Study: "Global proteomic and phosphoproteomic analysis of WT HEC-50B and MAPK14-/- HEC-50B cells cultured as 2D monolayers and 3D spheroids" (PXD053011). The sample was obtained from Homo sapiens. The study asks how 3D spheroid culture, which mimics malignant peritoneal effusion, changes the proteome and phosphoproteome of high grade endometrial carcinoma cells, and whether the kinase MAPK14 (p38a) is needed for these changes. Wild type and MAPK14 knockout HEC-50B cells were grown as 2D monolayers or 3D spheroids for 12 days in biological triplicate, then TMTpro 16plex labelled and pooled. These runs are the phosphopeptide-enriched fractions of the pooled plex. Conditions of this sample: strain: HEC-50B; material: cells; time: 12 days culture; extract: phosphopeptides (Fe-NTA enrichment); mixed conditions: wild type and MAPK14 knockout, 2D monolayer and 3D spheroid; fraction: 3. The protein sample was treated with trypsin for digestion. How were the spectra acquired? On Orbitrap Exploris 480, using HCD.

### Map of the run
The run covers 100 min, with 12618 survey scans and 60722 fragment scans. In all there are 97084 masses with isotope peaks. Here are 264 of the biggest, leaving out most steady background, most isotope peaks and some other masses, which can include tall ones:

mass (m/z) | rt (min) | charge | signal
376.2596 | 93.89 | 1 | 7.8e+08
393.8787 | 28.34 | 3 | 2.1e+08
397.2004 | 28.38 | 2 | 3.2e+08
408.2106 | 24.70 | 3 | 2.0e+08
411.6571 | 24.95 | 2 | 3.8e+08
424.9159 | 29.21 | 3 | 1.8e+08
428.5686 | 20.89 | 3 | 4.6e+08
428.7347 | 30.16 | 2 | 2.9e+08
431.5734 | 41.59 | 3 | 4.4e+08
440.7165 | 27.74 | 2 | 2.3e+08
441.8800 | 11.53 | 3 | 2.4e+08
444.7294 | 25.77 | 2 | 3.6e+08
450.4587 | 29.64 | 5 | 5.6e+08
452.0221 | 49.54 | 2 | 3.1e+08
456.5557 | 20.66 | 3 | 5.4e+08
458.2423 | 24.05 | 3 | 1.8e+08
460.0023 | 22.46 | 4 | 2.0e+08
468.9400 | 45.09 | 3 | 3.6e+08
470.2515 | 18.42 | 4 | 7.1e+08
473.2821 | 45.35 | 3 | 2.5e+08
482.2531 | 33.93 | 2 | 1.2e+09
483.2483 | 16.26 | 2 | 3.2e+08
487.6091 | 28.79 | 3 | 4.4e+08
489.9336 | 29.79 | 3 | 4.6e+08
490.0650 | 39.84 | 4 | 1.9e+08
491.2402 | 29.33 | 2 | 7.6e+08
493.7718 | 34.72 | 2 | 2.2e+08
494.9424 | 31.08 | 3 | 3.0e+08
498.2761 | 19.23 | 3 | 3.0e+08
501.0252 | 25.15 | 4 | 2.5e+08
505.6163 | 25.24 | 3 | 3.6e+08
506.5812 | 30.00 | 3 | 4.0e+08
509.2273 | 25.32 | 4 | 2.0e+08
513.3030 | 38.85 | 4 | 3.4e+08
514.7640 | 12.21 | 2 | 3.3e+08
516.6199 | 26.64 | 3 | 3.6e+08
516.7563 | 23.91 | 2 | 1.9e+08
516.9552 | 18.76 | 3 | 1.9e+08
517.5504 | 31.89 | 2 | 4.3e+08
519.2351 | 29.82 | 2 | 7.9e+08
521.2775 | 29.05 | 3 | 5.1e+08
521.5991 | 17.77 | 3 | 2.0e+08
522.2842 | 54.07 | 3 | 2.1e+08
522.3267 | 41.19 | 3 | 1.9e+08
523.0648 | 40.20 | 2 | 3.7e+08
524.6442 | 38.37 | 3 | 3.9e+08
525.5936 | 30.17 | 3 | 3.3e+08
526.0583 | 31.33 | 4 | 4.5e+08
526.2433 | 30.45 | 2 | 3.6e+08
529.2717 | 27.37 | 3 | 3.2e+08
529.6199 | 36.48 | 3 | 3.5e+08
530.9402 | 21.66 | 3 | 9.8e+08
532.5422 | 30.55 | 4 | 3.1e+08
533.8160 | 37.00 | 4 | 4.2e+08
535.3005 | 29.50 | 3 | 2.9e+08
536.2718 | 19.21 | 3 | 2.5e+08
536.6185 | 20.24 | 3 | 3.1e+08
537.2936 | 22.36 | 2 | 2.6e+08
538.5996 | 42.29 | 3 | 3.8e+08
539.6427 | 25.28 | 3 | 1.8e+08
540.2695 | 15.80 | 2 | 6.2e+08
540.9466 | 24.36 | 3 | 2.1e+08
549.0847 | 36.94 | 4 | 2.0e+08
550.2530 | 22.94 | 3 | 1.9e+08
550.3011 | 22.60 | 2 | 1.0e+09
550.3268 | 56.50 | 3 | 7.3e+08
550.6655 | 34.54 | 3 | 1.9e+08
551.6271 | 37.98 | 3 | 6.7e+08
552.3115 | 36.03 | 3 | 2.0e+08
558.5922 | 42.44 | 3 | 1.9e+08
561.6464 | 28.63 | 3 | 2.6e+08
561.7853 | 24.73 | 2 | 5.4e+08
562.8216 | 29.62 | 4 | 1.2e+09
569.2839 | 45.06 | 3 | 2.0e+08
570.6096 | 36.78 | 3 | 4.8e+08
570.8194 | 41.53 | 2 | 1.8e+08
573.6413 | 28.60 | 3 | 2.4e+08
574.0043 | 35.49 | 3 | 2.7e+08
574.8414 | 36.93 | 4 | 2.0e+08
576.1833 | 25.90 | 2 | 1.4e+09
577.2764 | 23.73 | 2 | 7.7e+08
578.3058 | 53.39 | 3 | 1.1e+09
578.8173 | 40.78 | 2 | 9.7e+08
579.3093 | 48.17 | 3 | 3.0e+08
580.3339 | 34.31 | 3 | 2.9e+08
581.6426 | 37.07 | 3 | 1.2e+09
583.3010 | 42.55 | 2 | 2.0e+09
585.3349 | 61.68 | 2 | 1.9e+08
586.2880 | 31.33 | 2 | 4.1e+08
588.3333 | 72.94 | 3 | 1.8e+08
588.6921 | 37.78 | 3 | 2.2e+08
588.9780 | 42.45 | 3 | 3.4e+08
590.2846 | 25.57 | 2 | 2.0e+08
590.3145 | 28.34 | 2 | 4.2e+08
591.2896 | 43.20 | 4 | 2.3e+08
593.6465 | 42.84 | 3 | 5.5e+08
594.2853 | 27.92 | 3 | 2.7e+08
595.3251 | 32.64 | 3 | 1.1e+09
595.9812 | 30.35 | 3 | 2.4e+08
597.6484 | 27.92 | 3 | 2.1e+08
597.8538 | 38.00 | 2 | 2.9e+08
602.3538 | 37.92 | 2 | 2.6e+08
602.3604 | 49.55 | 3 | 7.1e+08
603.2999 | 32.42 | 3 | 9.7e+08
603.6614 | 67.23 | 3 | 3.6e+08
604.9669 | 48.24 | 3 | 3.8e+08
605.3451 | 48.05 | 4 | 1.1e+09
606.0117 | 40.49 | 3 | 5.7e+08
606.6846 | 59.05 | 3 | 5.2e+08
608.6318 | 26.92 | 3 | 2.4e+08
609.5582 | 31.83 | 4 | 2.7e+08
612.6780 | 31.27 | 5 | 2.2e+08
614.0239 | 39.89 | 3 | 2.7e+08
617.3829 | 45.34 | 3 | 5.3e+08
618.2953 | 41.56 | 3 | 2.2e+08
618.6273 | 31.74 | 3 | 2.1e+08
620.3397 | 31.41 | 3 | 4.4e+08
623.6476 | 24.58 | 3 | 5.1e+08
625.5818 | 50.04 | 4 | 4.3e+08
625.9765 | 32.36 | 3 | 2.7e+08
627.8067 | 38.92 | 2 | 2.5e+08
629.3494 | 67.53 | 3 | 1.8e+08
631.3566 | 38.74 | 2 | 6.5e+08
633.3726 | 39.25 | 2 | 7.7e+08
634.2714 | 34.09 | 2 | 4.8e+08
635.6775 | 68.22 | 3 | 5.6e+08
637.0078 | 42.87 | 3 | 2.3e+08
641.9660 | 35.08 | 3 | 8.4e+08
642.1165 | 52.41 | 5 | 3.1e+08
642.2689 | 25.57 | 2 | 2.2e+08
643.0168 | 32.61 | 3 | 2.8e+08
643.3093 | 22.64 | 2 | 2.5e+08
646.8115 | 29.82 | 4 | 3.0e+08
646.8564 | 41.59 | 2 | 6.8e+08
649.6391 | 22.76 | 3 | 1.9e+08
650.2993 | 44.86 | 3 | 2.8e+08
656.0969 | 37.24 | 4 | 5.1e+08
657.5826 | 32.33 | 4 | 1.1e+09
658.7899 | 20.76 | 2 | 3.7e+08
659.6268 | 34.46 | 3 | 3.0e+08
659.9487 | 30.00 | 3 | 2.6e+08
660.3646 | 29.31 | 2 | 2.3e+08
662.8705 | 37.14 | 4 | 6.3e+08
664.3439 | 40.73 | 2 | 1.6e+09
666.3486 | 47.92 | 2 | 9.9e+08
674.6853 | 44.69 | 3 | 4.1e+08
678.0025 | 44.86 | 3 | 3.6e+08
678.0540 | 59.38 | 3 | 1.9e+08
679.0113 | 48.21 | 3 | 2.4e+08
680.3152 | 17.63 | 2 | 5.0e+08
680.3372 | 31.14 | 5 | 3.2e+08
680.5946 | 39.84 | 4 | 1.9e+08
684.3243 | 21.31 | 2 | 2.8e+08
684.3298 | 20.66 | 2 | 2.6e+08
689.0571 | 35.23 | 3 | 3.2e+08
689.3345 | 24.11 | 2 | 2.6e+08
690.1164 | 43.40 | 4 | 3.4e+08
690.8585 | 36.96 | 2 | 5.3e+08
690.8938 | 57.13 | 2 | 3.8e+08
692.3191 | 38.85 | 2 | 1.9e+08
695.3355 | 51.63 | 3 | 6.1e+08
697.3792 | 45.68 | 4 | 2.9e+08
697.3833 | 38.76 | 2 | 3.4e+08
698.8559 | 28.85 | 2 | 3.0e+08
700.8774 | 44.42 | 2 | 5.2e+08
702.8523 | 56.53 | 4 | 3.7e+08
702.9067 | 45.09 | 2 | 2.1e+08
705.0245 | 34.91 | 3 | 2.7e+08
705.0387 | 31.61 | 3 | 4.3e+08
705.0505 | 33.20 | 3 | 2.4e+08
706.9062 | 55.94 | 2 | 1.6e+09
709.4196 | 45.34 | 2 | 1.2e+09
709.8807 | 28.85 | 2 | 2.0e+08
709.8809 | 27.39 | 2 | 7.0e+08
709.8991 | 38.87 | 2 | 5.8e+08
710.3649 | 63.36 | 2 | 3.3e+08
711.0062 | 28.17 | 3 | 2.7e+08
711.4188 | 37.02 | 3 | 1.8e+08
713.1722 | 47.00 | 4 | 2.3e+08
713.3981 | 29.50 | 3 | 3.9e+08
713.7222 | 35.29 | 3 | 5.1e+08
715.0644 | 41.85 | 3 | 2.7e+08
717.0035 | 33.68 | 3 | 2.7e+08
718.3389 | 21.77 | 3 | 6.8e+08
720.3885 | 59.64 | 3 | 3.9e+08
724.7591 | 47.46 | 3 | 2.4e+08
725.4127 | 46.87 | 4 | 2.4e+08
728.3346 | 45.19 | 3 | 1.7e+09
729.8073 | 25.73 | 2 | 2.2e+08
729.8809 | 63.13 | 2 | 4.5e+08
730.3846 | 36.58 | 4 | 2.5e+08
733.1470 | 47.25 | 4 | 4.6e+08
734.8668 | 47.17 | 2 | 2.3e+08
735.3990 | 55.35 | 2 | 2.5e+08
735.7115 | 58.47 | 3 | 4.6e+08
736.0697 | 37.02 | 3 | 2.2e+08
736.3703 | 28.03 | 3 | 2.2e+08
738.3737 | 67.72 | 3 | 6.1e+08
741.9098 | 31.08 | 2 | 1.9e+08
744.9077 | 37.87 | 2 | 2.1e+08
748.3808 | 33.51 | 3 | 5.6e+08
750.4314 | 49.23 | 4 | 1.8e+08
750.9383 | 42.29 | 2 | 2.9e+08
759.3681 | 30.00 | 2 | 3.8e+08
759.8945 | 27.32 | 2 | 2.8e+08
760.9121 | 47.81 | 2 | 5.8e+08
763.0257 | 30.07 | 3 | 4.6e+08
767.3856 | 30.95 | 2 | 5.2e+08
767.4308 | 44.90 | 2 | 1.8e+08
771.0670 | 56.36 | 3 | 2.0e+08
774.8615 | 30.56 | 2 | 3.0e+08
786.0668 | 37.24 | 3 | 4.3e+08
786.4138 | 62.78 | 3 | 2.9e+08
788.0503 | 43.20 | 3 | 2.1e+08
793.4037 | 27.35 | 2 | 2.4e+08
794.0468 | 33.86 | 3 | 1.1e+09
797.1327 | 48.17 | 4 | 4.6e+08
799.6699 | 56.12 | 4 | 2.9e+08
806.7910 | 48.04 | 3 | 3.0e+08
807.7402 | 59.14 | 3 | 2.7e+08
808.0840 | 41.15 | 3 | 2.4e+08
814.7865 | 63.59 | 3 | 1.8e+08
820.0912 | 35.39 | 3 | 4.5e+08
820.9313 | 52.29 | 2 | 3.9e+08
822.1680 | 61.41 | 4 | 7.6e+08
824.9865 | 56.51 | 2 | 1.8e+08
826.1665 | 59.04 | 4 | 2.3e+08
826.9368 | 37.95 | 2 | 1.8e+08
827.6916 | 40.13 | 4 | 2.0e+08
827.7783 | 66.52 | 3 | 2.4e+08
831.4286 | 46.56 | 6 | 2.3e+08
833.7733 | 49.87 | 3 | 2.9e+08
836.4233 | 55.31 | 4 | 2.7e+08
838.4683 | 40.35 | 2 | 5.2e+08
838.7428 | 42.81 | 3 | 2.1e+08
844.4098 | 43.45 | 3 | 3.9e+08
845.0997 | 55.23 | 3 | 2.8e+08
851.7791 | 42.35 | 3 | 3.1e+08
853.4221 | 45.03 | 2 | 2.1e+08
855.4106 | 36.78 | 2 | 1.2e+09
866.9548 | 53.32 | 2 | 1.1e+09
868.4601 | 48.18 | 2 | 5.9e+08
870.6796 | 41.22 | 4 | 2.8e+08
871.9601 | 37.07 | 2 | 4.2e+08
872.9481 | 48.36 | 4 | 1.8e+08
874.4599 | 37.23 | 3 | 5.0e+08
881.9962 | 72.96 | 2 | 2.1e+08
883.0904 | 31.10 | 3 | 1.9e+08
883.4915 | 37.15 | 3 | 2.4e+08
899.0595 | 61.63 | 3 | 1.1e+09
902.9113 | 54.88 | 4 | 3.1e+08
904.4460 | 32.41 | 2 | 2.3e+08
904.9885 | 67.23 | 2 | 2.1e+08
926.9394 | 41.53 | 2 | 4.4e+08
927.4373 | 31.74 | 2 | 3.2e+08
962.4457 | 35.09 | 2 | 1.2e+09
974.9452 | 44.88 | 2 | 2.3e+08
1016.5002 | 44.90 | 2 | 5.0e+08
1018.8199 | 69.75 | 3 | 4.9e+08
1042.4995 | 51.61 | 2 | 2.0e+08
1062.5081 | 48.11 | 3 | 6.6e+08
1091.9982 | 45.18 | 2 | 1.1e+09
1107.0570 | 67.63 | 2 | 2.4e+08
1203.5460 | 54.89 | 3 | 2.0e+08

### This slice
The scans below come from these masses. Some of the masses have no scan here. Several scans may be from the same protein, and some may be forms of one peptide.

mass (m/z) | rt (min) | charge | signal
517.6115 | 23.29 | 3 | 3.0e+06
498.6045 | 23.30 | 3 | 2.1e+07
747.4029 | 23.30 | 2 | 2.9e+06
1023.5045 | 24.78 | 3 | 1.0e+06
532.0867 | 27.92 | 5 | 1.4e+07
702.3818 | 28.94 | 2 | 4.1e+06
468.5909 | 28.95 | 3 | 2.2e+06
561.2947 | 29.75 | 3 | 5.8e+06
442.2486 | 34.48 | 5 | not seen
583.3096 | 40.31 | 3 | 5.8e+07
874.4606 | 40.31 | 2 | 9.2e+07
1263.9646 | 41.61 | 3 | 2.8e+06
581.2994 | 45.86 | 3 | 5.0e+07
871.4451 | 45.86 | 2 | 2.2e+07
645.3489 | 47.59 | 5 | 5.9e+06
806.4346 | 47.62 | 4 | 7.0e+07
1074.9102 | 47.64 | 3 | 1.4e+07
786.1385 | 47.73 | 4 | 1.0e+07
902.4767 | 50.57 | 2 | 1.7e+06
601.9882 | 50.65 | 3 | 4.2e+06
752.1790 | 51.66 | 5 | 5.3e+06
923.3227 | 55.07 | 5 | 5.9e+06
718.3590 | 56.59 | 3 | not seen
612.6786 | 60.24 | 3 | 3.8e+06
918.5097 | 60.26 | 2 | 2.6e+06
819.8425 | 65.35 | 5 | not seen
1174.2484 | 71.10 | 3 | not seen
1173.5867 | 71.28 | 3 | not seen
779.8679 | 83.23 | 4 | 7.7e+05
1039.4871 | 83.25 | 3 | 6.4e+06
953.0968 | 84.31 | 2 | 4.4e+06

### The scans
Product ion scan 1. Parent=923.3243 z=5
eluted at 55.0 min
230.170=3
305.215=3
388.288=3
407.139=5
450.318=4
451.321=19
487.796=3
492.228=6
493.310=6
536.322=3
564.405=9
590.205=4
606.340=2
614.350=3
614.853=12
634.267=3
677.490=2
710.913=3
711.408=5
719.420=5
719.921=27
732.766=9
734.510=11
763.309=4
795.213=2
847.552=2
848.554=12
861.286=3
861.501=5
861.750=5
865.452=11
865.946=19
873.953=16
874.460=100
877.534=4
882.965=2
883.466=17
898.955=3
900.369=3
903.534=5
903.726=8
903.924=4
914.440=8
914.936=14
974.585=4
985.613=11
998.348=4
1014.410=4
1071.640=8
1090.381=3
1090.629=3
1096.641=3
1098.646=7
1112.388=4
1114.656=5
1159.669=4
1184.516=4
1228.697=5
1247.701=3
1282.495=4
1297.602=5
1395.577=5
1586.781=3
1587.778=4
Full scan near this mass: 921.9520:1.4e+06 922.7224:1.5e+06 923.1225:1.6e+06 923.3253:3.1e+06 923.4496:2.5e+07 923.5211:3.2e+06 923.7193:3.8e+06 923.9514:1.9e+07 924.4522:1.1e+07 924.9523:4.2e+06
Best candidate: (+304.21)-K(+304.21)QQQLEEEAAK(+304.21)PPEPEK(+304.21)PVS(+79.97)PPPIESK(+304.21) at M+1
Confidence in the match: tentative
Runners-up: none
Peak identities:
  305.215 whole tag
  451.321 y1
  487.796 y6++
  536.322 y7++
  732.766 b11+++
  848.554 b2-NH3
  877.534 y5
  903.534 p-H3PO4^5
  974.585 y6
  1071.640 y7
  1098.646 b11++
  1159.669 y16-H3PO4++

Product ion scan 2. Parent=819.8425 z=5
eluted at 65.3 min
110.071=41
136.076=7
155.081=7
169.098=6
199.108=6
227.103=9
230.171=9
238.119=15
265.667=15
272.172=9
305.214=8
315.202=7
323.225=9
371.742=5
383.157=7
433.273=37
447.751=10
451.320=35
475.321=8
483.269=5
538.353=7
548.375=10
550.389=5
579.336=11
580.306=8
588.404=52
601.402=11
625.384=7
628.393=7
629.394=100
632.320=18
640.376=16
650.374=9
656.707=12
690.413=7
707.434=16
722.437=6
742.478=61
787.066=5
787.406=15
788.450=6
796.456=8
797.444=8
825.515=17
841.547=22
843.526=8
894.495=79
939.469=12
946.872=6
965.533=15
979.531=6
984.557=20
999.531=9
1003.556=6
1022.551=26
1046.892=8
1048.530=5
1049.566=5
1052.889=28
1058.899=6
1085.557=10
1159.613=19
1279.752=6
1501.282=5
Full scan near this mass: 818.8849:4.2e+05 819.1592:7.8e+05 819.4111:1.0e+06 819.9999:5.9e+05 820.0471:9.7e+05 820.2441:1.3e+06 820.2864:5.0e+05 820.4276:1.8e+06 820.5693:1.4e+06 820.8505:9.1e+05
Best candidate: (+304.21)-GAPVIVPELGK(+304.21)PRQS(+79.97)PLTYEDHGAPFAGHLPR
Confidence in the match: good
Runners-up: none
Peak identities:
  110.071 Imm-H
  136.076 Imm-Y
  169.098 internal-AP
  199.108 internal-PE-CO
  227.103 internal-PE
  272.172 y2
  305.214 whole tag
  433.273 b2
  447.751 y8++
  483.269 y9++
  579.336 y5
  580.306 y11++
  601.402 a4
  629.394 b4
  650.374 y6
  742.478 b5
  797.444 y7
  841.547 b6
  894.495 y8
  939.469 y17++
  965.533 y9
  979.531 b21+++
  1022.551 y10
  1085.557 y26+++
  1159.613 y11

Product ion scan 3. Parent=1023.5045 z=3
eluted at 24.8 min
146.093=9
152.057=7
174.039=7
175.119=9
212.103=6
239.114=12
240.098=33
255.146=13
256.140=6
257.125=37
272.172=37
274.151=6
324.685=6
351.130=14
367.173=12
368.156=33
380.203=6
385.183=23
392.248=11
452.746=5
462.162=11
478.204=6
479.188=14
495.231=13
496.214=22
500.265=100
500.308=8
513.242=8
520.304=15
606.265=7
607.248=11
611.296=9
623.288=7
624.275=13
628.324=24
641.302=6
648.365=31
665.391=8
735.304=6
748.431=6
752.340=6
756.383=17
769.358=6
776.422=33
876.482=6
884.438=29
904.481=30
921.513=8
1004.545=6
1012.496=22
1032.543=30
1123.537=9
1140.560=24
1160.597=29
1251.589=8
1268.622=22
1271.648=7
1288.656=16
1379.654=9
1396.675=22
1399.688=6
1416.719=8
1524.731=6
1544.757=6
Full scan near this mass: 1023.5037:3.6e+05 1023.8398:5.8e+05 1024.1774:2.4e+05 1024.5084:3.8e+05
Best candidate: (+304.21)-SQQQQQQQQQQQQQQQQQPMPR
Confidence in the match: firm
Runners-up: none
Peak identities:
  175.119 y1
  255.146 y2-NH3
  257.125 internal-QQ
  272.172 y2
  385.183 internal-QQQ
  392.248 b1
  500.265 y4
  513.242 internal-QQQQ
  520.304 b2
  611.296 y5-NH3
  628.324 y5
  648.365 b3
  748.431 a4
  756.383 y6
  776.422 b4
  876.482 a5
  884.438 y7
  904.481 b5
  1004.545 a6
  1012.496 y8
  1032.543 b6
  1123.537 y9-NH3
  1140.560 y9
  1160.597 b7
  1251.589 y10-NH3
  1268.622 y10
  1288.656 b8
  1379.654 y11-NH3
  1396.675 y11
  1399.688 b9-NH3
  1416.719 b9
  1524.731 y12

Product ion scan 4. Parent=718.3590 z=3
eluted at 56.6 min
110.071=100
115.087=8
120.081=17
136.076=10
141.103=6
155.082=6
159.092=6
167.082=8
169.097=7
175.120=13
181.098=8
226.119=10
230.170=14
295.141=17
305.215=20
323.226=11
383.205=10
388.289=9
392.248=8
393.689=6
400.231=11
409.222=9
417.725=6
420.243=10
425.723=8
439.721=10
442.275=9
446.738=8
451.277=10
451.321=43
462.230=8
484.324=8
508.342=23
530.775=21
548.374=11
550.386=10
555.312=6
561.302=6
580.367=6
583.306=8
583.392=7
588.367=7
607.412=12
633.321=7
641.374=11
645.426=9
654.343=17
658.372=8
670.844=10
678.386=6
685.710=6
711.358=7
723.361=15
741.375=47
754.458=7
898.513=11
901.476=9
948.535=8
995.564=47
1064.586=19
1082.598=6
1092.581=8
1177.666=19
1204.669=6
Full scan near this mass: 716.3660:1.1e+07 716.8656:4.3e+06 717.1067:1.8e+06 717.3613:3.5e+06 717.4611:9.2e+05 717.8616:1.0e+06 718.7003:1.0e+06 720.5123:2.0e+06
Best candidate: (+304.21)-DYASHLS(+79.97)PGSIIQPQR
Confidence in the match: good
Runners-up: none
Peak identities:
  110.071 Imm-H
  136.076 Imm-Y
  155.082 internal-PG
  175.120 y1
  226.119 internal-QP
  305.215 whole tag
  383.205 y3-NH3
  392.248 a1
  400.231 y3
  409.222 internal-ASHL
  420.243 b1
  439.721 b5++
  530.775 b7-H3PO4++
  555.312 a2
  583.306 b2
  641.374 y5
  654.343 b3
  685.710 p-H3PO4+++
  723.361 b4-H2O
  741.375 b4
  754.458 y6
  898.513 y8
  995.564 y9
  1064.586 y10-H3PO4
  1177.666 y11-H3PO4

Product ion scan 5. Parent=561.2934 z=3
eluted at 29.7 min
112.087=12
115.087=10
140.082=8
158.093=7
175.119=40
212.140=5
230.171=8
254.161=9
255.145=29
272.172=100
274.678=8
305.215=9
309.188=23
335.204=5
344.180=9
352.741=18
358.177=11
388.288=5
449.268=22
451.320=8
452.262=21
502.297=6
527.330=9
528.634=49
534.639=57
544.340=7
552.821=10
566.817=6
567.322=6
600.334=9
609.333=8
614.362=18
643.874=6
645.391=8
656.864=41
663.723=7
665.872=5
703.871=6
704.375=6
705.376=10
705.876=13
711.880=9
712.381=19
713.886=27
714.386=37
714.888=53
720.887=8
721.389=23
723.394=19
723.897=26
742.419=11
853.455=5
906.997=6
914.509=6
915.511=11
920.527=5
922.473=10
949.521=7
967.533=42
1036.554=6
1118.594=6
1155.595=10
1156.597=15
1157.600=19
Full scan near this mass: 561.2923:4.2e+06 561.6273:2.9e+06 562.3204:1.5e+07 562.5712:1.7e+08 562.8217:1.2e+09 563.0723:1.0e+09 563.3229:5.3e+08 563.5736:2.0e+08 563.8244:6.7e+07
Best candidate: (+304.21)-GSPVTTREPT(+79.97)PR
Confidence in the match: firm
Runners-up: none
Peak identities:
  112.087 Imm-R-NH3
  158.093 y1-NH3
  175.119 y1
  254.161 y2-H2O
  255.145 y2-NH3
  272.172 y2
  305.215 whole tag
  449.268 b2
  452.262 y4-H3PO4
  502.297 b7++
  528.634 p-H3PO4+++
  566.817 b8++
  567.322 b8++ 13C
  645.391 b4
  656.864 b10-H3PO4++

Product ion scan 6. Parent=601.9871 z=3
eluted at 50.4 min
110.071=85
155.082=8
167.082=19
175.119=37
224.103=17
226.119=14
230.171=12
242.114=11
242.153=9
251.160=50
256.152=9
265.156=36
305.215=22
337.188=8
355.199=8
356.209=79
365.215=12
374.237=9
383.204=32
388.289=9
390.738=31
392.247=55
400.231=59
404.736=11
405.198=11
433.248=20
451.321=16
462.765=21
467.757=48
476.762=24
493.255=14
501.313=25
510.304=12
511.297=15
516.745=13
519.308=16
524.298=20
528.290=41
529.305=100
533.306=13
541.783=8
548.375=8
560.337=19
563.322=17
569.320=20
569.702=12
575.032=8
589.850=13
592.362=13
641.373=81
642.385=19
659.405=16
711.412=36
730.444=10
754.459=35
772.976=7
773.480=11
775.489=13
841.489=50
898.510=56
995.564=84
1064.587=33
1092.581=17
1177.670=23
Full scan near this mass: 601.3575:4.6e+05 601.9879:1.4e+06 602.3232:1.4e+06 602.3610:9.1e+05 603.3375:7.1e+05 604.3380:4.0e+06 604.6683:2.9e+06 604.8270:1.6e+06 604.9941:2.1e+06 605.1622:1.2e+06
Compared with scan 4, this peptide measures about 349.12 Da lighter. The peaks in common include that scan's y1, y3, y5, y6, y8 and y9. Moved by the same mass, divided by the ion's charge: that scan's b5++ to 265.156 (b2++ here).
Best candidate: (+304.21)-SHLS(+79.97)PGSIIQPQR
Confidence in the match: firm
Runners-up: none
Peak identities:
  110.071 Imm-H
  155.082 internal-PG
  175.119 y1
  224.103 internal-PGS-H2O
  226.119 internal-QP
  242.114 internal-PGS
  256.152 b2-H2O++
  265.156 b2++
  305.215 whole tag
  355.199 internal-PGSI
  356.209 b4-H3PO4++
  383.204 y3-NH3
  392.247 b1
  400.231 y3
  404.736 b5-H3PO4++
  405.198 b4++
  433.248 b6-H3PO4++
  476.762 b7-H3PO4++
  501.313 a2
  511.297 b2-H2O
  516.745 b7-H2O++
  528.290 y4
  529.305 b2
  533.306 b8-H3PO4++
  589.850 b9-H3PO4++
  641.373 y5
  642.385 b3
  711.412 b4-H3PO4
  754.459 y6
  841.489 y7
  898.510 y8
  995.564 y9
  1064.587 y10-H3PO4
  1177.670 y11-H3PO4

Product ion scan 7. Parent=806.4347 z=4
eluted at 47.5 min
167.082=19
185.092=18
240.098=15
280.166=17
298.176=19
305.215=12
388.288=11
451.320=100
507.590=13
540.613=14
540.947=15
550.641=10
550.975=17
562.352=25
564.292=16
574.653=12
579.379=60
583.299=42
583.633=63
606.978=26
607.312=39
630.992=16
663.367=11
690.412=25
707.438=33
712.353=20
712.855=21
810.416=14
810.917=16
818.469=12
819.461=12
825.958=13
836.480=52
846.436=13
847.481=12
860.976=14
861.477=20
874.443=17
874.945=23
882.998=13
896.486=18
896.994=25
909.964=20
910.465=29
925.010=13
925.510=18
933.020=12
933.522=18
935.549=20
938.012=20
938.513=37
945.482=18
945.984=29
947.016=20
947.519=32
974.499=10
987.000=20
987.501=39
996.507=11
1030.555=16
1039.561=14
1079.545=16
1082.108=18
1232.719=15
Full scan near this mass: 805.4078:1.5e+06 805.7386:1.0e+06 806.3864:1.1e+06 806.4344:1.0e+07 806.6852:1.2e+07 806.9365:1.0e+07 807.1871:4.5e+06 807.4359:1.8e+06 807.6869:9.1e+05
Best candidate: (+304.21)-RNS(+79.97)VERPAEPVAGAATPSLVEQQK(+304.21)
Confidence in the match: firm
Runners-up: none
Peak identities:
  167.082 internal-PS-H2O
  185.092 internal-PS
  280.166 internal-PSL-H2O
  298.176 internal-PSL
  305.215 whole tag
  451.320 y1
  507.590 b10+++
  540.613 b11+++
  540.947 b11+++ 13C
  562.352 y2-NH3
  564.292 b12+++
  579.379 y2
  583.299 b13+++
  583.633 b13+++ 13C
  606.978 b14+++
  607.312 b14+++ 13C
  663.367 b9-H3PO4++
  690.412 y3-NH3
  707.438 y3
  712.353 b9++
  712.855 b9++ 13C
  810.416 b11++
  810.917 b11++ 13C
  818.469 y4-H2O
  819.461 y4-NH3
  836.480 y4
  860.976 b14-H3PO4++
  861.477 b14-H3PO4++ 13C
  874.443 b13++
  874.945 b13++ 13C
  896.486 b15-H3PO4++
  896.994 b15-H3PO4++ 13C
  909.964 b14++
  910.465 b14++ 13C
  935.549 y5
  945.482 b15++
  945.984 b15++ 13C
  947.016 b16-H3PO4++
  947.519 b16-H3PO4++ 13C
  987.000 b16-H2O++
  987.501 b16-NH3++
  1079.545 b18-NH3++
  1232.719 y8

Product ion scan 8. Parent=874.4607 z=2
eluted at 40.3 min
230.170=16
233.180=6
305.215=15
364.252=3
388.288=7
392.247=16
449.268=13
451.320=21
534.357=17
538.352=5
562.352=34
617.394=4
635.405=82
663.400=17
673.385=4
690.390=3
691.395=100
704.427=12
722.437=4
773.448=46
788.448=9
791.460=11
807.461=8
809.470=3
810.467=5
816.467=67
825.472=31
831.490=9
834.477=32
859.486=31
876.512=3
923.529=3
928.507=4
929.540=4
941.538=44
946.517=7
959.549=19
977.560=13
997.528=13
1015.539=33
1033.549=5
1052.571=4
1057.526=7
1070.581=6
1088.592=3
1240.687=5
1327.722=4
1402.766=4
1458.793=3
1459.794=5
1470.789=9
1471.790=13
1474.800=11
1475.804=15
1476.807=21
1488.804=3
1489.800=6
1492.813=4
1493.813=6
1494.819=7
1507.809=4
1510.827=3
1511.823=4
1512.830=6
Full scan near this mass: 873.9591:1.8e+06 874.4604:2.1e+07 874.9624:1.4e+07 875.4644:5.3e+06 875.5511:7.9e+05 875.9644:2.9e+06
Best candidate: (+304.21)-SGLEPASS(+79.97)PSK(+304.21)
Confidence in the match: good
Runners-up: (+304.21)-SGLEPAS(+79.97)SPSK(+304.21) [speculative]
Peak identities (first sequence):
  305.215 whole tag
  364.252 a1
  392.247 b1
  449.268 b2
  451.320 y1
  534.357 a3
  538.352 y2
  562.352 b3
  617.394 y3-H2O
  635.405 y3
  663.400 a4
  673.385 b4-H2O
  691.395 b4
  704.427 y4-H3PO4
  788.448 b5
  791.460 y5-H3PO4
  825.472 p-H3PO4++
  831.490 a6
  859.486 b6
  928.507 b7-H2O
  946.517 b7
  959.549 y7-H3PO4
  1015.539 b8-H3PO4
  1057.526 y7
  1088.592 y8-H3PO4

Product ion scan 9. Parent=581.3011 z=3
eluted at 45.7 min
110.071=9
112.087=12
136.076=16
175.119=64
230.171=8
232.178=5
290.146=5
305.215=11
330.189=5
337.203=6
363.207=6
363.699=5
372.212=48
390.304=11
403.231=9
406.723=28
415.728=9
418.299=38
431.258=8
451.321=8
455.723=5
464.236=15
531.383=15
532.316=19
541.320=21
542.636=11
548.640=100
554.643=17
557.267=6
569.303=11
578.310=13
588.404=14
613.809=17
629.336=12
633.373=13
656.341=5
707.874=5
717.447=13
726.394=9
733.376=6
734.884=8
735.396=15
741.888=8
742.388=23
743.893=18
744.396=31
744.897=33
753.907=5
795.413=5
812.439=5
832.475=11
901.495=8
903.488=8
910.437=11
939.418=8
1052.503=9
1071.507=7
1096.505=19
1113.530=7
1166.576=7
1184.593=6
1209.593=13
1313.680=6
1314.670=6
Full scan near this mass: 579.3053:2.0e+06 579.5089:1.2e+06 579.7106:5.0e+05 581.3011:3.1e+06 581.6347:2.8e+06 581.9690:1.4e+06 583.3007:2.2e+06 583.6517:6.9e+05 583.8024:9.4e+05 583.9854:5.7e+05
Best candidate: (+304.21)-IIGEDS(+79.97)PSRLDR
Confidence in the match: firm
Runners-up: none
Peak identities:
  112.087 Imm-R-NH3
  175.119 y1
  290.146 y2
  305.215 whole tag
  363.207 y6-H2O++
  363.699 y6-NH3++
  372.212 y6++
  390.304 a1
  403.231 y3
  406.723 y7-H3PO4++
  418.299 b1
  464.236 y8-H3PO4++
  531.383 b2
  541.320 y4-H2O
  548.640 p-H3PO4+++
  557.267 y10-H3PO4++
  569.303 internal-PSRLD
  588.404 b3
  613.809 y11-H3PO4++
  629.336 y5-NH3
  717.447 b4
  726.394 y6-NH3
  735.396 b11-H3PO4++
  812.439 y7-H3PO4
  832.475 b5
  901.495 b6-H3PO4
  1113.530 y10-H3PO4

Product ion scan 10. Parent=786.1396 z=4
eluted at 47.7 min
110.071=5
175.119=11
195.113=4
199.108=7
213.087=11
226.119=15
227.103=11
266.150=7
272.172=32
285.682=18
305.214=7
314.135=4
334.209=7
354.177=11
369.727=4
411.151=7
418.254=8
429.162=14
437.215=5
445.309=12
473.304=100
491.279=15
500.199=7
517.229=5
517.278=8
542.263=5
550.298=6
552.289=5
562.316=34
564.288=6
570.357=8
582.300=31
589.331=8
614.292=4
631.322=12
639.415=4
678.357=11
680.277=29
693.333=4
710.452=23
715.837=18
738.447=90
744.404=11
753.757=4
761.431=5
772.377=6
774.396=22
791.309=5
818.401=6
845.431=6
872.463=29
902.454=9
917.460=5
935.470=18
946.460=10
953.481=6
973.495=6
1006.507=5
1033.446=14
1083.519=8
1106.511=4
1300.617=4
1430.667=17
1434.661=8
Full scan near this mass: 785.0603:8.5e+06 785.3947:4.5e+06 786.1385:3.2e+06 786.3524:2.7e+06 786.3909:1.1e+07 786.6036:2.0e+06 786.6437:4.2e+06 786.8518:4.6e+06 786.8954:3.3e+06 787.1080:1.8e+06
Best candidate: (+304.21)-PAPPAPPPPQNLQPESDAPQQPGSS(+79.97)PR
Confidence in the match: fair
Runners-up: (+304.21)-PAPPAPPPPQNLQPESDAPQQPGS(+79.97)SPR [speculative]
Peak identities (first sequence):
  175.119 y1
  195.113 internal-PP
  199.108 internal-PE-CO
  226.119 internal-PQ
  227.103 internal-PE
  266.150 internal-APP
  272.172 y2
  305.214 whole tag
  314.135 internal-PES
  354.177 internal-PQQ
  429.162 internal-PESD
  437.215 internal-PPQN
  445.309 a2
  473.304 b2
  500.199 internal-PESDA
  517.229 y9++
  517.278 internal-PPPPQ
  550.298 internal-PPQNL
  570.357 b3
  582.300 y6-H3PO4
  631.322 internal-PPPPQN
  678.357 internal-PPQNLQ
  680.277 y6
  710.452 a5
  738.447 b5
  791.309 y7-NH3
  935.470 y9-H3PO4
  1006.507 y10-H3PO4
  1033.446 y9
  1434.661 y14-H3PO4

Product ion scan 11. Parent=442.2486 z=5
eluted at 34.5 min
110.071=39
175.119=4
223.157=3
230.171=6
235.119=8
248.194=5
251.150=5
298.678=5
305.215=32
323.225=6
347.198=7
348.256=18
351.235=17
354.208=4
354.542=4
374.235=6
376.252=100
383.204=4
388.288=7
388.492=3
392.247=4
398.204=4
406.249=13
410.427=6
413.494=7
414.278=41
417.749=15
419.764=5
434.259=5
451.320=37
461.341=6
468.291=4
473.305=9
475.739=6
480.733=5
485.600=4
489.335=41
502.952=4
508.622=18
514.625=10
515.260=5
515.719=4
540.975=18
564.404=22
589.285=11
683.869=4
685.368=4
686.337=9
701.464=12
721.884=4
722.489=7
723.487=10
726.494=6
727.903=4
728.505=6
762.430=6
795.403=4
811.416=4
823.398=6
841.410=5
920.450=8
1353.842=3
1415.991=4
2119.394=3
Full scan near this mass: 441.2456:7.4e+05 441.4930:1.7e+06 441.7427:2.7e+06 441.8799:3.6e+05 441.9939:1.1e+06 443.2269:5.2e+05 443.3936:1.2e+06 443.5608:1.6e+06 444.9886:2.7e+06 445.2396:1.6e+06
Best candidate: (+304.21)-AIPPERHS(+79.97)PHHLK(+304.21)
Confidence in the match: firm
Runners-up: none
Peak identities:
  110.071 Imm-H
  223.157 internal-HL-CO
  235.119 internal-PH
  251.150 internal-HL
  305.215 whole tag
  348.256 a1
  351.235 y3++
  376.252 b1
  383.204 internal-PER
  419.764 y4++
  451.320 y1
  461.341 a2
  468.291 y5++
  489.335 b2
  564.404 y2
  701.464 y3
  762.430 y10-H3PO4++
  811.416 y10++

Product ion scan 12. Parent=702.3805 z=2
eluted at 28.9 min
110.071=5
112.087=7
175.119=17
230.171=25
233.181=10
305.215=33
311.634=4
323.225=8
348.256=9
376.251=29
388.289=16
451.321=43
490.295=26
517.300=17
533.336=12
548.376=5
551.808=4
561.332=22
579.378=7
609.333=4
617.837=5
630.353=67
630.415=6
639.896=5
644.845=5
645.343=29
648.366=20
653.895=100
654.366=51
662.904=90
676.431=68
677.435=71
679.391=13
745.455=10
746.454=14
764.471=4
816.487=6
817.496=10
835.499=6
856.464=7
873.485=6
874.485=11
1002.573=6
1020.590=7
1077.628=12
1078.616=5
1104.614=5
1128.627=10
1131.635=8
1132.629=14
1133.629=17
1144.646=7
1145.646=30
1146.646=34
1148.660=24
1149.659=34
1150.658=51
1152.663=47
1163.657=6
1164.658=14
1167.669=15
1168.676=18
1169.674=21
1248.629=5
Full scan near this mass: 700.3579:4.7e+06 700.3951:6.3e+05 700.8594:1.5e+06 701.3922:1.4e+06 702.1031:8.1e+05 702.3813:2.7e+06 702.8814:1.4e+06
Best candidate: (+304.21)-ANAS(+79.97)PQK(+304.21)
Confidence in the match: firm
Runners-up: none
Peak identities:
  305.215 whole tag
  348.256 a1
  376.251 b1
  451.321 y1
  490.295 b2
  533.336 a3
  561.332 b3
  579.378 y2
  630.353 b4-H3PO4
  676.431 y3
  745.455 y4-H3PO4
  816.487 y5-H3PO4

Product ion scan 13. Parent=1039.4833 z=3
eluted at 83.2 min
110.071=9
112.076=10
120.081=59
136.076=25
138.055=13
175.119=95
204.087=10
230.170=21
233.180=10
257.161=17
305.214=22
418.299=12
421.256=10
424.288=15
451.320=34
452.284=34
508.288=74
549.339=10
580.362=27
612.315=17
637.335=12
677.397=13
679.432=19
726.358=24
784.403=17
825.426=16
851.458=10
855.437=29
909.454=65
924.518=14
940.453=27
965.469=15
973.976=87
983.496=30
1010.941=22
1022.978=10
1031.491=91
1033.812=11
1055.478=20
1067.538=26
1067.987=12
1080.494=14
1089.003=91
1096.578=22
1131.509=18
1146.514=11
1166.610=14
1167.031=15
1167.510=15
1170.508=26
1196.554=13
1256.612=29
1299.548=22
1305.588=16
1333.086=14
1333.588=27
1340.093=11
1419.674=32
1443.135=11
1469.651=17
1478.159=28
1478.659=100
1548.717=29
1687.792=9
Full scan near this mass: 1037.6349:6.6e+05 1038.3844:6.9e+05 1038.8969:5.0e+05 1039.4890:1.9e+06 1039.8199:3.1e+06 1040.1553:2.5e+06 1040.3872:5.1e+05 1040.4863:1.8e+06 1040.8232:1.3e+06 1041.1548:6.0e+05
Best candidate: (+304.21)-FC(+57.02)NVDDDELREYC(+57.02)IQAFESFVR
Confidence in the match: firm
Runners-up: none
Peak identities:
  120.081 Imm-F
  136.076 Imm-Y
  175.119 y1
  257.161 y2-NH3
  305.214 whole tag
  421.256 y3
  424.288 a1
  452.284 b1
  508.288 y4
  612.315 b2
  637.335 y5
  726.358 b3
  784.403 y6
  825.426 b4
  855.437 y7
  909.454 y14++
  940.453 b5
  973.976 y15++
  983.496 y8
  1010.941 b13++
  1022.978 y16-NH3++
  1031.491 y16++
  1033.812 p-NH3+++
  1055.478 b6
  1080.494 y17-NH3++
  1089.003 y17++
  1096.578 y9
  1131.509 b15++
  1146.514 y18++
  1167.031 b16++
  1170.508 b7
  1256.612 y10
  1299.548 b8
  1333.086 y21++
  1333.588 y21++ 13C
  1340.093 b19-NH3++
  1419.674 y11
  1548.717 y12
  1687.792 y13-NH3

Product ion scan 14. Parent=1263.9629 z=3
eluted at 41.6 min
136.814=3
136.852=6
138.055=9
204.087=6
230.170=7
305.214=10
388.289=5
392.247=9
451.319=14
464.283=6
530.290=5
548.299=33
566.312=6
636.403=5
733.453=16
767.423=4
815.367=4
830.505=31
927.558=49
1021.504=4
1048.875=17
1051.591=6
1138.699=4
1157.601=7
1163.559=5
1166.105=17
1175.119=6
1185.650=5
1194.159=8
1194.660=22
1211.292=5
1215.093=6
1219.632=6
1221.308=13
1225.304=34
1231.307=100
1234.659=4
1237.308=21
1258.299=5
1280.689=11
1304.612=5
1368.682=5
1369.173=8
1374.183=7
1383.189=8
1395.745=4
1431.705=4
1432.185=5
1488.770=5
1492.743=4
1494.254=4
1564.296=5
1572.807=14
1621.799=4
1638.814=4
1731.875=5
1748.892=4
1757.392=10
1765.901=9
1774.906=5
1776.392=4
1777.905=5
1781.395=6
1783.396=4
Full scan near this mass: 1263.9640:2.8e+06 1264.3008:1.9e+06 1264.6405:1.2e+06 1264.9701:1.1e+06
Best candidate: (+304.21)-SSS(+79.97)PAGETEGDREPQARPGEGTAPLPPPGQK(+304.21) at M+1
Confidence in the match: tentative
Runners-up: (+304.21)-SSSPAGET(+79.97)EGDREPQARPGEGTAPLPPPGQK(+304.21) at M+1 [speculative]; (+304.21)-SS(+79.97)SPAGETEGDREPQARPGEGTAPLPPPGQK(+304.21) at M+1 [speculative]; (+304.21)-SSS(+79.97)PAGETEGDREPQ(+0.98)ARPGEGTAPLPPPGQK(+304.21) [speculative]
Peak identities (first sequence):
  305.214 whole tag
  392.247 b1
  451.319 y1
  464.283 y6++
  548.299 b3-H3PO4
  636.403 y3
  733.453 y4
  830.505 y5
  927.558 y6
  1021.504 b17-H3PO4++
  1051.591 y18++
  1185.650 y20-NH3++
  1194.159 y20++
  1194.660 y20++ 13C

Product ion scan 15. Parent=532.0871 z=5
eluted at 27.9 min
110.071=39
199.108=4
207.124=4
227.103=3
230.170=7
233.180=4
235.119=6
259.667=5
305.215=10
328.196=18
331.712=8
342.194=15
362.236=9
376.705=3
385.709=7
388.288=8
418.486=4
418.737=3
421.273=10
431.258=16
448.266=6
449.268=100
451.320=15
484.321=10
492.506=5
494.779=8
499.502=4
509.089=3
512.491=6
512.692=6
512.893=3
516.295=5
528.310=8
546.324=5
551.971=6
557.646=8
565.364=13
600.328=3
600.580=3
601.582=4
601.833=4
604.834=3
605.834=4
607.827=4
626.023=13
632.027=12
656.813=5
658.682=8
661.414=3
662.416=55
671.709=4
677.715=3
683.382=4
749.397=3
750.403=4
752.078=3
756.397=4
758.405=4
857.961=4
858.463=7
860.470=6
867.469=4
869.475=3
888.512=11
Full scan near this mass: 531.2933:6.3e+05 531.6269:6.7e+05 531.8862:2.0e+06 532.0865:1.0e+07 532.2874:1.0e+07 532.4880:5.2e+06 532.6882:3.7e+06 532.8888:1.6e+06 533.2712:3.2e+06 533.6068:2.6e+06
Best candidate: (+304.21)-GSPHSEGGK(+304.21)RS(+79.97)PEPNK(+304.21)
Confidence in the match: fair
Runners-up: (+304.21)-GSPHS(+79.97)EGGK(+304.21)RSPEPNK(+304.21) [speculative]
Peak identities (first sequence):
  110.071 Imm-H
  199.108 internal-PE-CO
  207.124 internal-PH-CO
  227.103 internal-PE
  235.119 internal-PH
  305.215 whole tag
  331.712 y3++
  342.194 b4++
  362.236 b1
  376.705 b5-H2O++
  385.709 b5++
  421.273 a2
  431.258 b2-H2O
  449.268 b2
  451.320 y1
  512.491 p-H3PO4^5
  512.692 p-H3PO4^5 13C
  512.893 p-H3PO4^5 13C2
  528.310 b3-H2O
  546.324 b3
  565.364 y2
  658.682 y12+++
  662.416 y3
  683.382 b4
  888.512 y5

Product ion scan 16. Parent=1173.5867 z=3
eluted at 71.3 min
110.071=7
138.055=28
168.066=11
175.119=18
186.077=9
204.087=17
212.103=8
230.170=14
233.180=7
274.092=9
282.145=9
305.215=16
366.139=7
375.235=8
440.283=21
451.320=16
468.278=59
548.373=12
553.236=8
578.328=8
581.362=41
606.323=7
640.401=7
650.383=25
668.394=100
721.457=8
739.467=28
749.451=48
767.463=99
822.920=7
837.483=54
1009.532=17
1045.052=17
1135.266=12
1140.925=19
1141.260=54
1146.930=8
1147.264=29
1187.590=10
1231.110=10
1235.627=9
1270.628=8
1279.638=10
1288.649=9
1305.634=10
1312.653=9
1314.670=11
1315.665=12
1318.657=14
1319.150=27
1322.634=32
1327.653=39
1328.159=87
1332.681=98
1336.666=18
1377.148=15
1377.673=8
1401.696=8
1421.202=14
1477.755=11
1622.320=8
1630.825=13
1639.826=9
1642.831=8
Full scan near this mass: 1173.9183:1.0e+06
Best candidate: (+304.21)-YLSVPPSPNISTSESRS(+79.97)PPEGDTTLFLSR
Confidence in the match: fair
Runners-up: none
Peak identities:
  175.119 y1
  212.103 internal-PN
  282.145 internal-PPS
  305.215 whole tag
  375.235 y3
  440.283 a1
  468.278 b1
  581.362 b2
  606.323 internal-PPSPNI
  640.401 a3
  650.383 b3-H2O
  668.394 b3
  739.467 a4
  749.451 b4-H2O
  767.463 b4
  822.920 y15-H3PO4++
  837.483 y7
  1009.532 y9
  1045.052 b17-H3PO4++
  1140.925 p-H3PO4+++
  1141.260 p-H3PO4+++ 13C
  1235.627 y11
  1314.670 y12-H2O
  1315.665 y12-H2O 13C
  1327.653 y25-H3PO4++
  1328.159 y25-H3PO4++ 13C
  1332.681 y12
  1401.696 y13-H3PO4

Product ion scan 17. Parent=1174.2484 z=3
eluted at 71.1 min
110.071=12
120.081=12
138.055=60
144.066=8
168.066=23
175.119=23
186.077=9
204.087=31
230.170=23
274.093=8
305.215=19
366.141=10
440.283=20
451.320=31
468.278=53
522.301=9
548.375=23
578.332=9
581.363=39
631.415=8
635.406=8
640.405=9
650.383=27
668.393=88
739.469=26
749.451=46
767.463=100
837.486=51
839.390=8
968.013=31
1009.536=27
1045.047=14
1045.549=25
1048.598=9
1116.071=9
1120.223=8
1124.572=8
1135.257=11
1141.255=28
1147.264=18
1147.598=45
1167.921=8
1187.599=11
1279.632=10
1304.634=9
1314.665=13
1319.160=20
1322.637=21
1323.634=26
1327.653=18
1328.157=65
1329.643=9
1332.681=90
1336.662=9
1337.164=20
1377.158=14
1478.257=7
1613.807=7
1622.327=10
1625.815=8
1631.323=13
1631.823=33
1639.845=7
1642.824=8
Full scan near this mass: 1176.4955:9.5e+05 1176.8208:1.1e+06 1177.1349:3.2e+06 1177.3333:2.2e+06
Best candidate: (+304.21)-YLSVPPSPNISTSESRS(+79.97)PPEGDTTLFLSR at M+2
Confidence in the match: fair
Runners-up: (+304.21)-YLSVPPSPN(+0.98)IS(+79.97)TSESRSPPEGDTTLFLSR at M+1 [speculative]
Peak identities (first sequence):
  120.081 Imm-F
  175.119 y1
  305.215 whole tag
  440.283 a1
  468.278 b1
  522.301 y4
  581.363 b2
  640.405 a3
  650.383 b3-H2O
  668.393 b3
  739.469 a4
  749.451 b4-H2O
  767.463 b4
  837.486 y7
  1009.536 y9
  1045.047 b17-H3PO4++
  1045.549 b17-H3PO4++ 13C
  1048.598 b7
  1167.921 p-NH3+++
  1314.665 y12-H2O
  1327.653 y25-H3PO4++
  1328.157 y25-H3PO4++ 13C
  1332.681 y12

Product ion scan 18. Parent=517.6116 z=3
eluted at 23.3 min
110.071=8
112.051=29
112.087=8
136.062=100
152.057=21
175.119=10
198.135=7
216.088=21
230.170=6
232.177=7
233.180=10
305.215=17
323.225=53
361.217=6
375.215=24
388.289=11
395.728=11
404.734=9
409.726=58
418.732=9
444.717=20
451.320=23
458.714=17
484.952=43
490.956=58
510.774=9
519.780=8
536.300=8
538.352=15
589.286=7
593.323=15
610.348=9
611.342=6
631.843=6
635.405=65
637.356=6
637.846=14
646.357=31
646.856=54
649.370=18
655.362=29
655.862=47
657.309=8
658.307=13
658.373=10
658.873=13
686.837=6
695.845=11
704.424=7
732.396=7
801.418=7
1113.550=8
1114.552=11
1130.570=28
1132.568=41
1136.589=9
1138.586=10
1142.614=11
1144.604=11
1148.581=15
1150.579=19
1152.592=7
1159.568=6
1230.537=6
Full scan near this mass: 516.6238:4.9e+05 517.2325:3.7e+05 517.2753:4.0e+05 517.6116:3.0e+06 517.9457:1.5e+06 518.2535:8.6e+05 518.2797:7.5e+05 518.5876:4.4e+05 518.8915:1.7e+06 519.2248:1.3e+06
Best candidate: (+304.21)-GSSGRS(+79.97)PSK(+304.21)
Confidence in the match: firm
Runners-up: none
Peak identities:
  112.087 Imm-R-NH3
  305.215 whole tag
  375.215 b5++
  409.726 b6-H3PO4++
  451.320 y1
  458.714 b6++
  484.952 p-H3PO4+++
  536.300 b3
  538.352 y2
  593.323 b4
  635.405 y3
  704.424 y4-H3PO4
  732.396 b5-NH3

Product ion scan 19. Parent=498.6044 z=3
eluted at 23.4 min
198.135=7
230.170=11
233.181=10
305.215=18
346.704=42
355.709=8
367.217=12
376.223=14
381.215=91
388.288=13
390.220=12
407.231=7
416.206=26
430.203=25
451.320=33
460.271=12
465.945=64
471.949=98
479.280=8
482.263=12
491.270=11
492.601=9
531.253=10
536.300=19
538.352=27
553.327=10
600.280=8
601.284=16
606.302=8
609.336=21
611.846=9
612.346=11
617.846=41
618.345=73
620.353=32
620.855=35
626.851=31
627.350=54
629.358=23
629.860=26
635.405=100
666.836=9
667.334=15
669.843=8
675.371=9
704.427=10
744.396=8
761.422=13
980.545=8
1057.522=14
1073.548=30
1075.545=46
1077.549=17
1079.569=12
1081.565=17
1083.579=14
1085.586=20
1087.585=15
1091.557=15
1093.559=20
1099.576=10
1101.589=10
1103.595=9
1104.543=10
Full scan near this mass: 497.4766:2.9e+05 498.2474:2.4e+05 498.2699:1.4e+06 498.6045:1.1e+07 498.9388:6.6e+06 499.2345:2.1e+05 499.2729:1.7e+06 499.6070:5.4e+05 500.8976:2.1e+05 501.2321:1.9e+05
Against scan 18, this peptide measures about 57.02 Da lighter. The two peak together, so the shorter may have broken off the longer in the ion source. The peaks in common include scan 18's y1, y2 and y3. Shifted by that mass, divided by the ion's charge: that scan's b3 to 479.280 (b2 here), b4 to 536.300 (b3 here), b5++ to 346.704 (b4++ here), b6++ to 430.203 (b5++ here).
Best candidate: (+304.21)-SSGRS(+79.97)PSK(+304.21)
Confidence in the match: firm
Runners-up: none
Peak identities:
  305.215 whole tag
  346.704 b4++
  381.215 b5-H3PO4++
  430.203 b5++
  451.320 y1
  465.945 p-H3PO4+++
  479.280 b2
  492.601 p-H2O+++
  536.300 b3
  538.352 y2
  635.405 y3
  675.371 b4-NH3
  704.427 y4-H3PO4
  761.422 b5-H3PO4

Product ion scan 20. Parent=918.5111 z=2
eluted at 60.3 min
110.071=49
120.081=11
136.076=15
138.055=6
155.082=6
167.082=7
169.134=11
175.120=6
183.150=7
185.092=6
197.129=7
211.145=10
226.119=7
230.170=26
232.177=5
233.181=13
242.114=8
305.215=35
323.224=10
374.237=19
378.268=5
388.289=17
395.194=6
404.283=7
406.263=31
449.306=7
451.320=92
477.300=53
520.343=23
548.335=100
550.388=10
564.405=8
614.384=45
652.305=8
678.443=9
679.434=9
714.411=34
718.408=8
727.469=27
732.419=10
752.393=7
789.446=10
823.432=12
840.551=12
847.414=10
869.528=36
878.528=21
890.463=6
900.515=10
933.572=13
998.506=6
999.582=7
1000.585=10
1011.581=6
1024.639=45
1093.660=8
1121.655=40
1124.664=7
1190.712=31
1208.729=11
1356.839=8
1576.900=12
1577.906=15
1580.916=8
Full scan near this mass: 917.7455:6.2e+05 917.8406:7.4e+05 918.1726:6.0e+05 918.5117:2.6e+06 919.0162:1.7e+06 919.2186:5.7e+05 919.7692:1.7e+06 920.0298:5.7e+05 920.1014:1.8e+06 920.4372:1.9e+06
Best candidate: (+304.21)-TAAPS(+79.97)PSLLYK(+304.21)
Confidence in the match: firm
Runners-up: none
Peak identities:
  136.076 Imm-Y
  167.082 internal-PS-H2O
  185.092 internal-PS
  305.215 whole tag
  378.268 a1
  406.263 b1
  449.306 a2
  451.320 y1
  477.300 b2
  520.343 a3
  548.335 b3
  614.384 y2
  714.411 b5-H3PO4
  727.469 y3
  840.551 y4
  869.528 p-H3PO4++
  1011.581 b8-H3PO4
  1024.639 y6
  1093.660 y7-H3PO4
  1124.664 b9-H3PO4
  1190.712 y8-H3PO4

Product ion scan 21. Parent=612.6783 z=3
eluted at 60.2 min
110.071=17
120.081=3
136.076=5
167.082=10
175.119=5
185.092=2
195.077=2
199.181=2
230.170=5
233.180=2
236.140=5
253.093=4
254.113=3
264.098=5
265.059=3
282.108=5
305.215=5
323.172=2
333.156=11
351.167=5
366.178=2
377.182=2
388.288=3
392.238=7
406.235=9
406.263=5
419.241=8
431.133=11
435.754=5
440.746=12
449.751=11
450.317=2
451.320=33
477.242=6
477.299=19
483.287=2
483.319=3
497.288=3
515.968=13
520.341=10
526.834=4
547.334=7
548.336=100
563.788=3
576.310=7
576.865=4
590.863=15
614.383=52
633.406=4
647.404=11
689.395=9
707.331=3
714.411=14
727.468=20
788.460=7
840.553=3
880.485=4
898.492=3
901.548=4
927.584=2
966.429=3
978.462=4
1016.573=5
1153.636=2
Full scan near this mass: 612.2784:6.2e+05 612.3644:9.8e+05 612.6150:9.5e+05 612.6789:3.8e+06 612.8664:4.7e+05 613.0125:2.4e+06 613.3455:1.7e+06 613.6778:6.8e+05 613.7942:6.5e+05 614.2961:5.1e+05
The same neutral mass as scan 20, in a different charge state and at about the same time. Recurring here: that scan's b1, b2, b3, y1, y2, y3 and y4.
Best candidate: (+304.21)-TAAPS(+79.97)PSLLYK(+304.21)
Confidence in the match: firm
Runners-up: none
Peak identities:
  136.076 Imm-Y
  167.082 internal-PS-H2O
  185.092 internal-PS
  265.059 internal-PS(+79.97)
  305.215 whole tag
  406.263 b1
  451.320 y1
  477.299 b2
  520.341 a3
  547.334 y7-H3PO4++
  548.336 b3
  614.383 y2
  714.411 b5-H3PO4
  727.468 y3
  840.553 y4
  898.492 b7-H3PO4
  927.584 y5
  978.462 b7-H2O

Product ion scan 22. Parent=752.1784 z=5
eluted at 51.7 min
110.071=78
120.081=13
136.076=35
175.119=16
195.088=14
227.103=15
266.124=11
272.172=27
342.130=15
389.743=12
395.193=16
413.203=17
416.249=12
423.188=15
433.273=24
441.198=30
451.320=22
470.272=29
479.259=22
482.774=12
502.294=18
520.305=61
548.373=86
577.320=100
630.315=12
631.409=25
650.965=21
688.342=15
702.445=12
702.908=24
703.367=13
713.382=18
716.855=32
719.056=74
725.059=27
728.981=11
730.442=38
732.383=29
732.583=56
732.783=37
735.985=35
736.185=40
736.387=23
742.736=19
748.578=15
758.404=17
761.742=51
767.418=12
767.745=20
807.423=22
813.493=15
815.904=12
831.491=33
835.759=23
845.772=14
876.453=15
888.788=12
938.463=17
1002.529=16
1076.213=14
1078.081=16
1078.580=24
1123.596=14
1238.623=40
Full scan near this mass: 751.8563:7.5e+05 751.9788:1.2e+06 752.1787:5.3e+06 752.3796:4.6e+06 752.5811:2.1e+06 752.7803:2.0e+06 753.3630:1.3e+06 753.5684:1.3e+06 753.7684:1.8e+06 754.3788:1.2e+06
Best candidate: (+304.21)-QSPLTYEDHGAPFAGHLPRGS(+79.97)PVTTREPTPR at M+1
Confidence in the match: firm
Runners-up: none
Peak identities:
  110.071 Imm-H
  120.081 Imm-F
  136.076 Imm-Y
  175.119 y1
  195.088 internal-HG
  227.103 internal-EP
  266.124 internal-HGA
  272.172 y2
  433.273 b1
  470.272 y4
  479.259 y8++
  502.294 b2-H2O
  520.305 b2
  577.320 y10++
  688.342 b9++
  702.445 a4
  716.855 b10++
  730.442 b4
  732.383 p-H3PO4^5
  732.583 p-H3PO4^5 13C
  732.783 p-H3PO4^5 13C2
  748.578 p-NH3^5
  815.904 y14++
  831.491 b5
  938.463 b15++
  1078.081 y20-H3PO4++
  1078.580 y20-H3PO4++ 13C
  1123.596 b7
  1238.623 b8

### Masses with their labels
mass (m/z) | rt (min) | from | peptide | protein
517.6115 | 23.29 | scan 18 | (+304.21)-GSSGRS(+79.97)PSK(+304.21) | SEC61B
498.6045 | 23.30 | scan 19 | (+304.21)-SSGRS(+79.97)PSK(+304.21) | SEC61B
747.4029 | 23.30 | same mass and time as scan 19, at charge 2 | (+304.21)-SSGRS(+79.97)PSK(+304.21) | SEC61B
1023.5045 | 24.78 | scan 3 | (+304.21)-SQQQQQQQQQQQQQQQQQPMPR | NCOR2
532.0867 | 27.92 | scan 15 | (+304.21)-GSPHSEGGK(+304.21)RS(+79.97)PEPNK(+304.21) (site uncertain) | NCOR2
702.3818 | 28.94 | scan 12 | (+304.21)-ANAS(+79.97)PQK(+304.21) | NCOR2
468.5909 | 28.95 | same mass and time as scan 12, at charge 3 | (+304.21)-ANAS(+79.97)PQK(+304.21) | NCOR2
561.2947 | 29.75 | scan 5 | (+304.21)-GSPVTTREPT(+79.97)PR | NCOR2
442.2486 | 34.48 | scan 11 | (+304.21)-AIPPERHS(+79.97)PHHLK(+304.21) | NCOR2
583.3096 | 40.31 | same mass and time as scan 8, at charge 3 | (+304.21)-SGLEPASS(+79.97)PSK(+304.21) (site uncertain) | NCOR2
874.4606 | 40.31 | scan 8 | (+304.21)-SGLEPASS(+79.97)PSK(+304.21) (site uncertain) | NCOR2
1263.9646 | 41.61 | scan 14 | (+304.21)-SSS(+79.97)PAGETEGDREPQARPGEGTAPLPPPGQK(+304.21) at M+1 (modification uncertain) | DIDO1
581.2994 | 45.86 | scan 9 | (+304.21)-IIGEDS(+79.97)PSRLDR | NCOR2
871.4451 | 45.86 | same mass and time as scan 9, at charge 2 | (+304.21)-IIGEDS(+79.97)PSRLDR | NCOR2
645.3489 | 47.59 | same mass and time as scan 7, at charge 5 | (+304.21)-RNS(+79.97)VERPAEPVAGAATPSLVEQQK(+304.21) | DIDO1
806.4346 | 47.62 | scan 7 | (+304.21)-RNS(+79.97)VERPAEPVAGAATPSLVEQQK(+304.21) | DIDO1
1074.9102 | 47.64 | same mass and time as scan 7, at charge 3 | (+304.21)-RNS(+79.97)VERPAEPVAGAATPSLVEQQK(+304.21) | DIDO1
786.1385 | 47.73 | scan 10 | (+304.21)-PAPPAPPPPQNLQPESDAPQQPGSS(+79.97)PR (site uncertain) | NCOR2
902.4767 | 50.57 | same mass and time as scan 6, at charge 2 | (+304.21)-SHLS(+79.97)PGSIIQPQR | NCOR2
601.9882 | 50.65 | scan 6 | (+304.21)-SHLS(+79.97)PGSIIQPQR | NCOR2
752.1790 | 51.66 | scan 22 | (+304.21)-QSPLTYEDHGAPFAGHLPRGS(+79.97)PVTTREPTPR at M+1 | NCOR2
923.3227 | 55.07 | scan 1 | (+304.21)-K(+304.21)QQQLEEEAAK(+304.21)PPEPEK(+304.21)PVS(+79.97)PPPIESK(+304.21) at M+1 (uncertain) | NCOR2, if the peptide is right
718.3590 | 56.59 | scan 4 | (+304.21)-DYASHLS(+79.97)PGSIIQPQR | NCOR2
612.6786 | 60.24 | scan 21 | (+304.21)-TAAPS(+79.97)PSLLYK(+304.21) | DIDO1
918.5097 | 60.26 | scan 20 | (+304.21)-TAAPS(+79.97)PSLLYK(+304.21) | DIDO1
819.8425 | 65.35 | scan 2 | (+304.21)-GAPVIVPELGK(+304.21)PRQS(+79.97)PLTYEDHGAPFAGHLPR | NCOR2
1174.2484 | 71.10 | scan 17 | (+304.21)-YLSVPPSPNISTSESRS(+79.97)PPEGDTTLFLSR at M+2 (uncertain) | DIDO1, if the peptide is right
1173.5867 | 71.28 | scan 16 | (+304.21)-YLSVPPSPNISTSESRS(+79.97)PPEGDTTLFLSR (uncertain) | DIDO1, if the peptide is right
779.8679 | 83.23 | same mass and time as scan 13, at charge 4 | (+304.21)-FC(+57.02)NVDDDELREYC(+57.02)IQAFESFVR | CAND1
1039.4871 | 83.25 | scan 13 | (+304.21)-FC(+57.02)NVDDDELREYC(+57.02)IQAFESFVR | CAND1
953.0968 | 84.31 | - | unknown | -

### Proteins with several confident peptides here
- Scans 2, 3, 4, 5, 6, 8, 9, 10, 11, 12, 15 and 22: 12 peptides of Nuclear receptor corepressor 2 (NCOR2, Q9Y618). These scans cover residues 48-63, 493-514, 953-959, 994-1020, 1246-1257, 1334-1346, 1525-1568, 1964-1974 and 2193-2208 of its 2514 residues. Scan 1 may belong here too.
- Scans 7, 14, 20 and 21: 3 peptides of Death-inducer obliterator 1 (DIDO1, Q9BTC0). These scans cover residues 519-529, 1454-1477 and 1712-1742 of its 2240 residues. Scans 16 and 17 may belong here too.
- Scans 18 and 19: 2 peptides of Protein transport protein Sec61 subunit beta (SEC61B, P60468). These scans cover residues 12-20 of its 96 residues.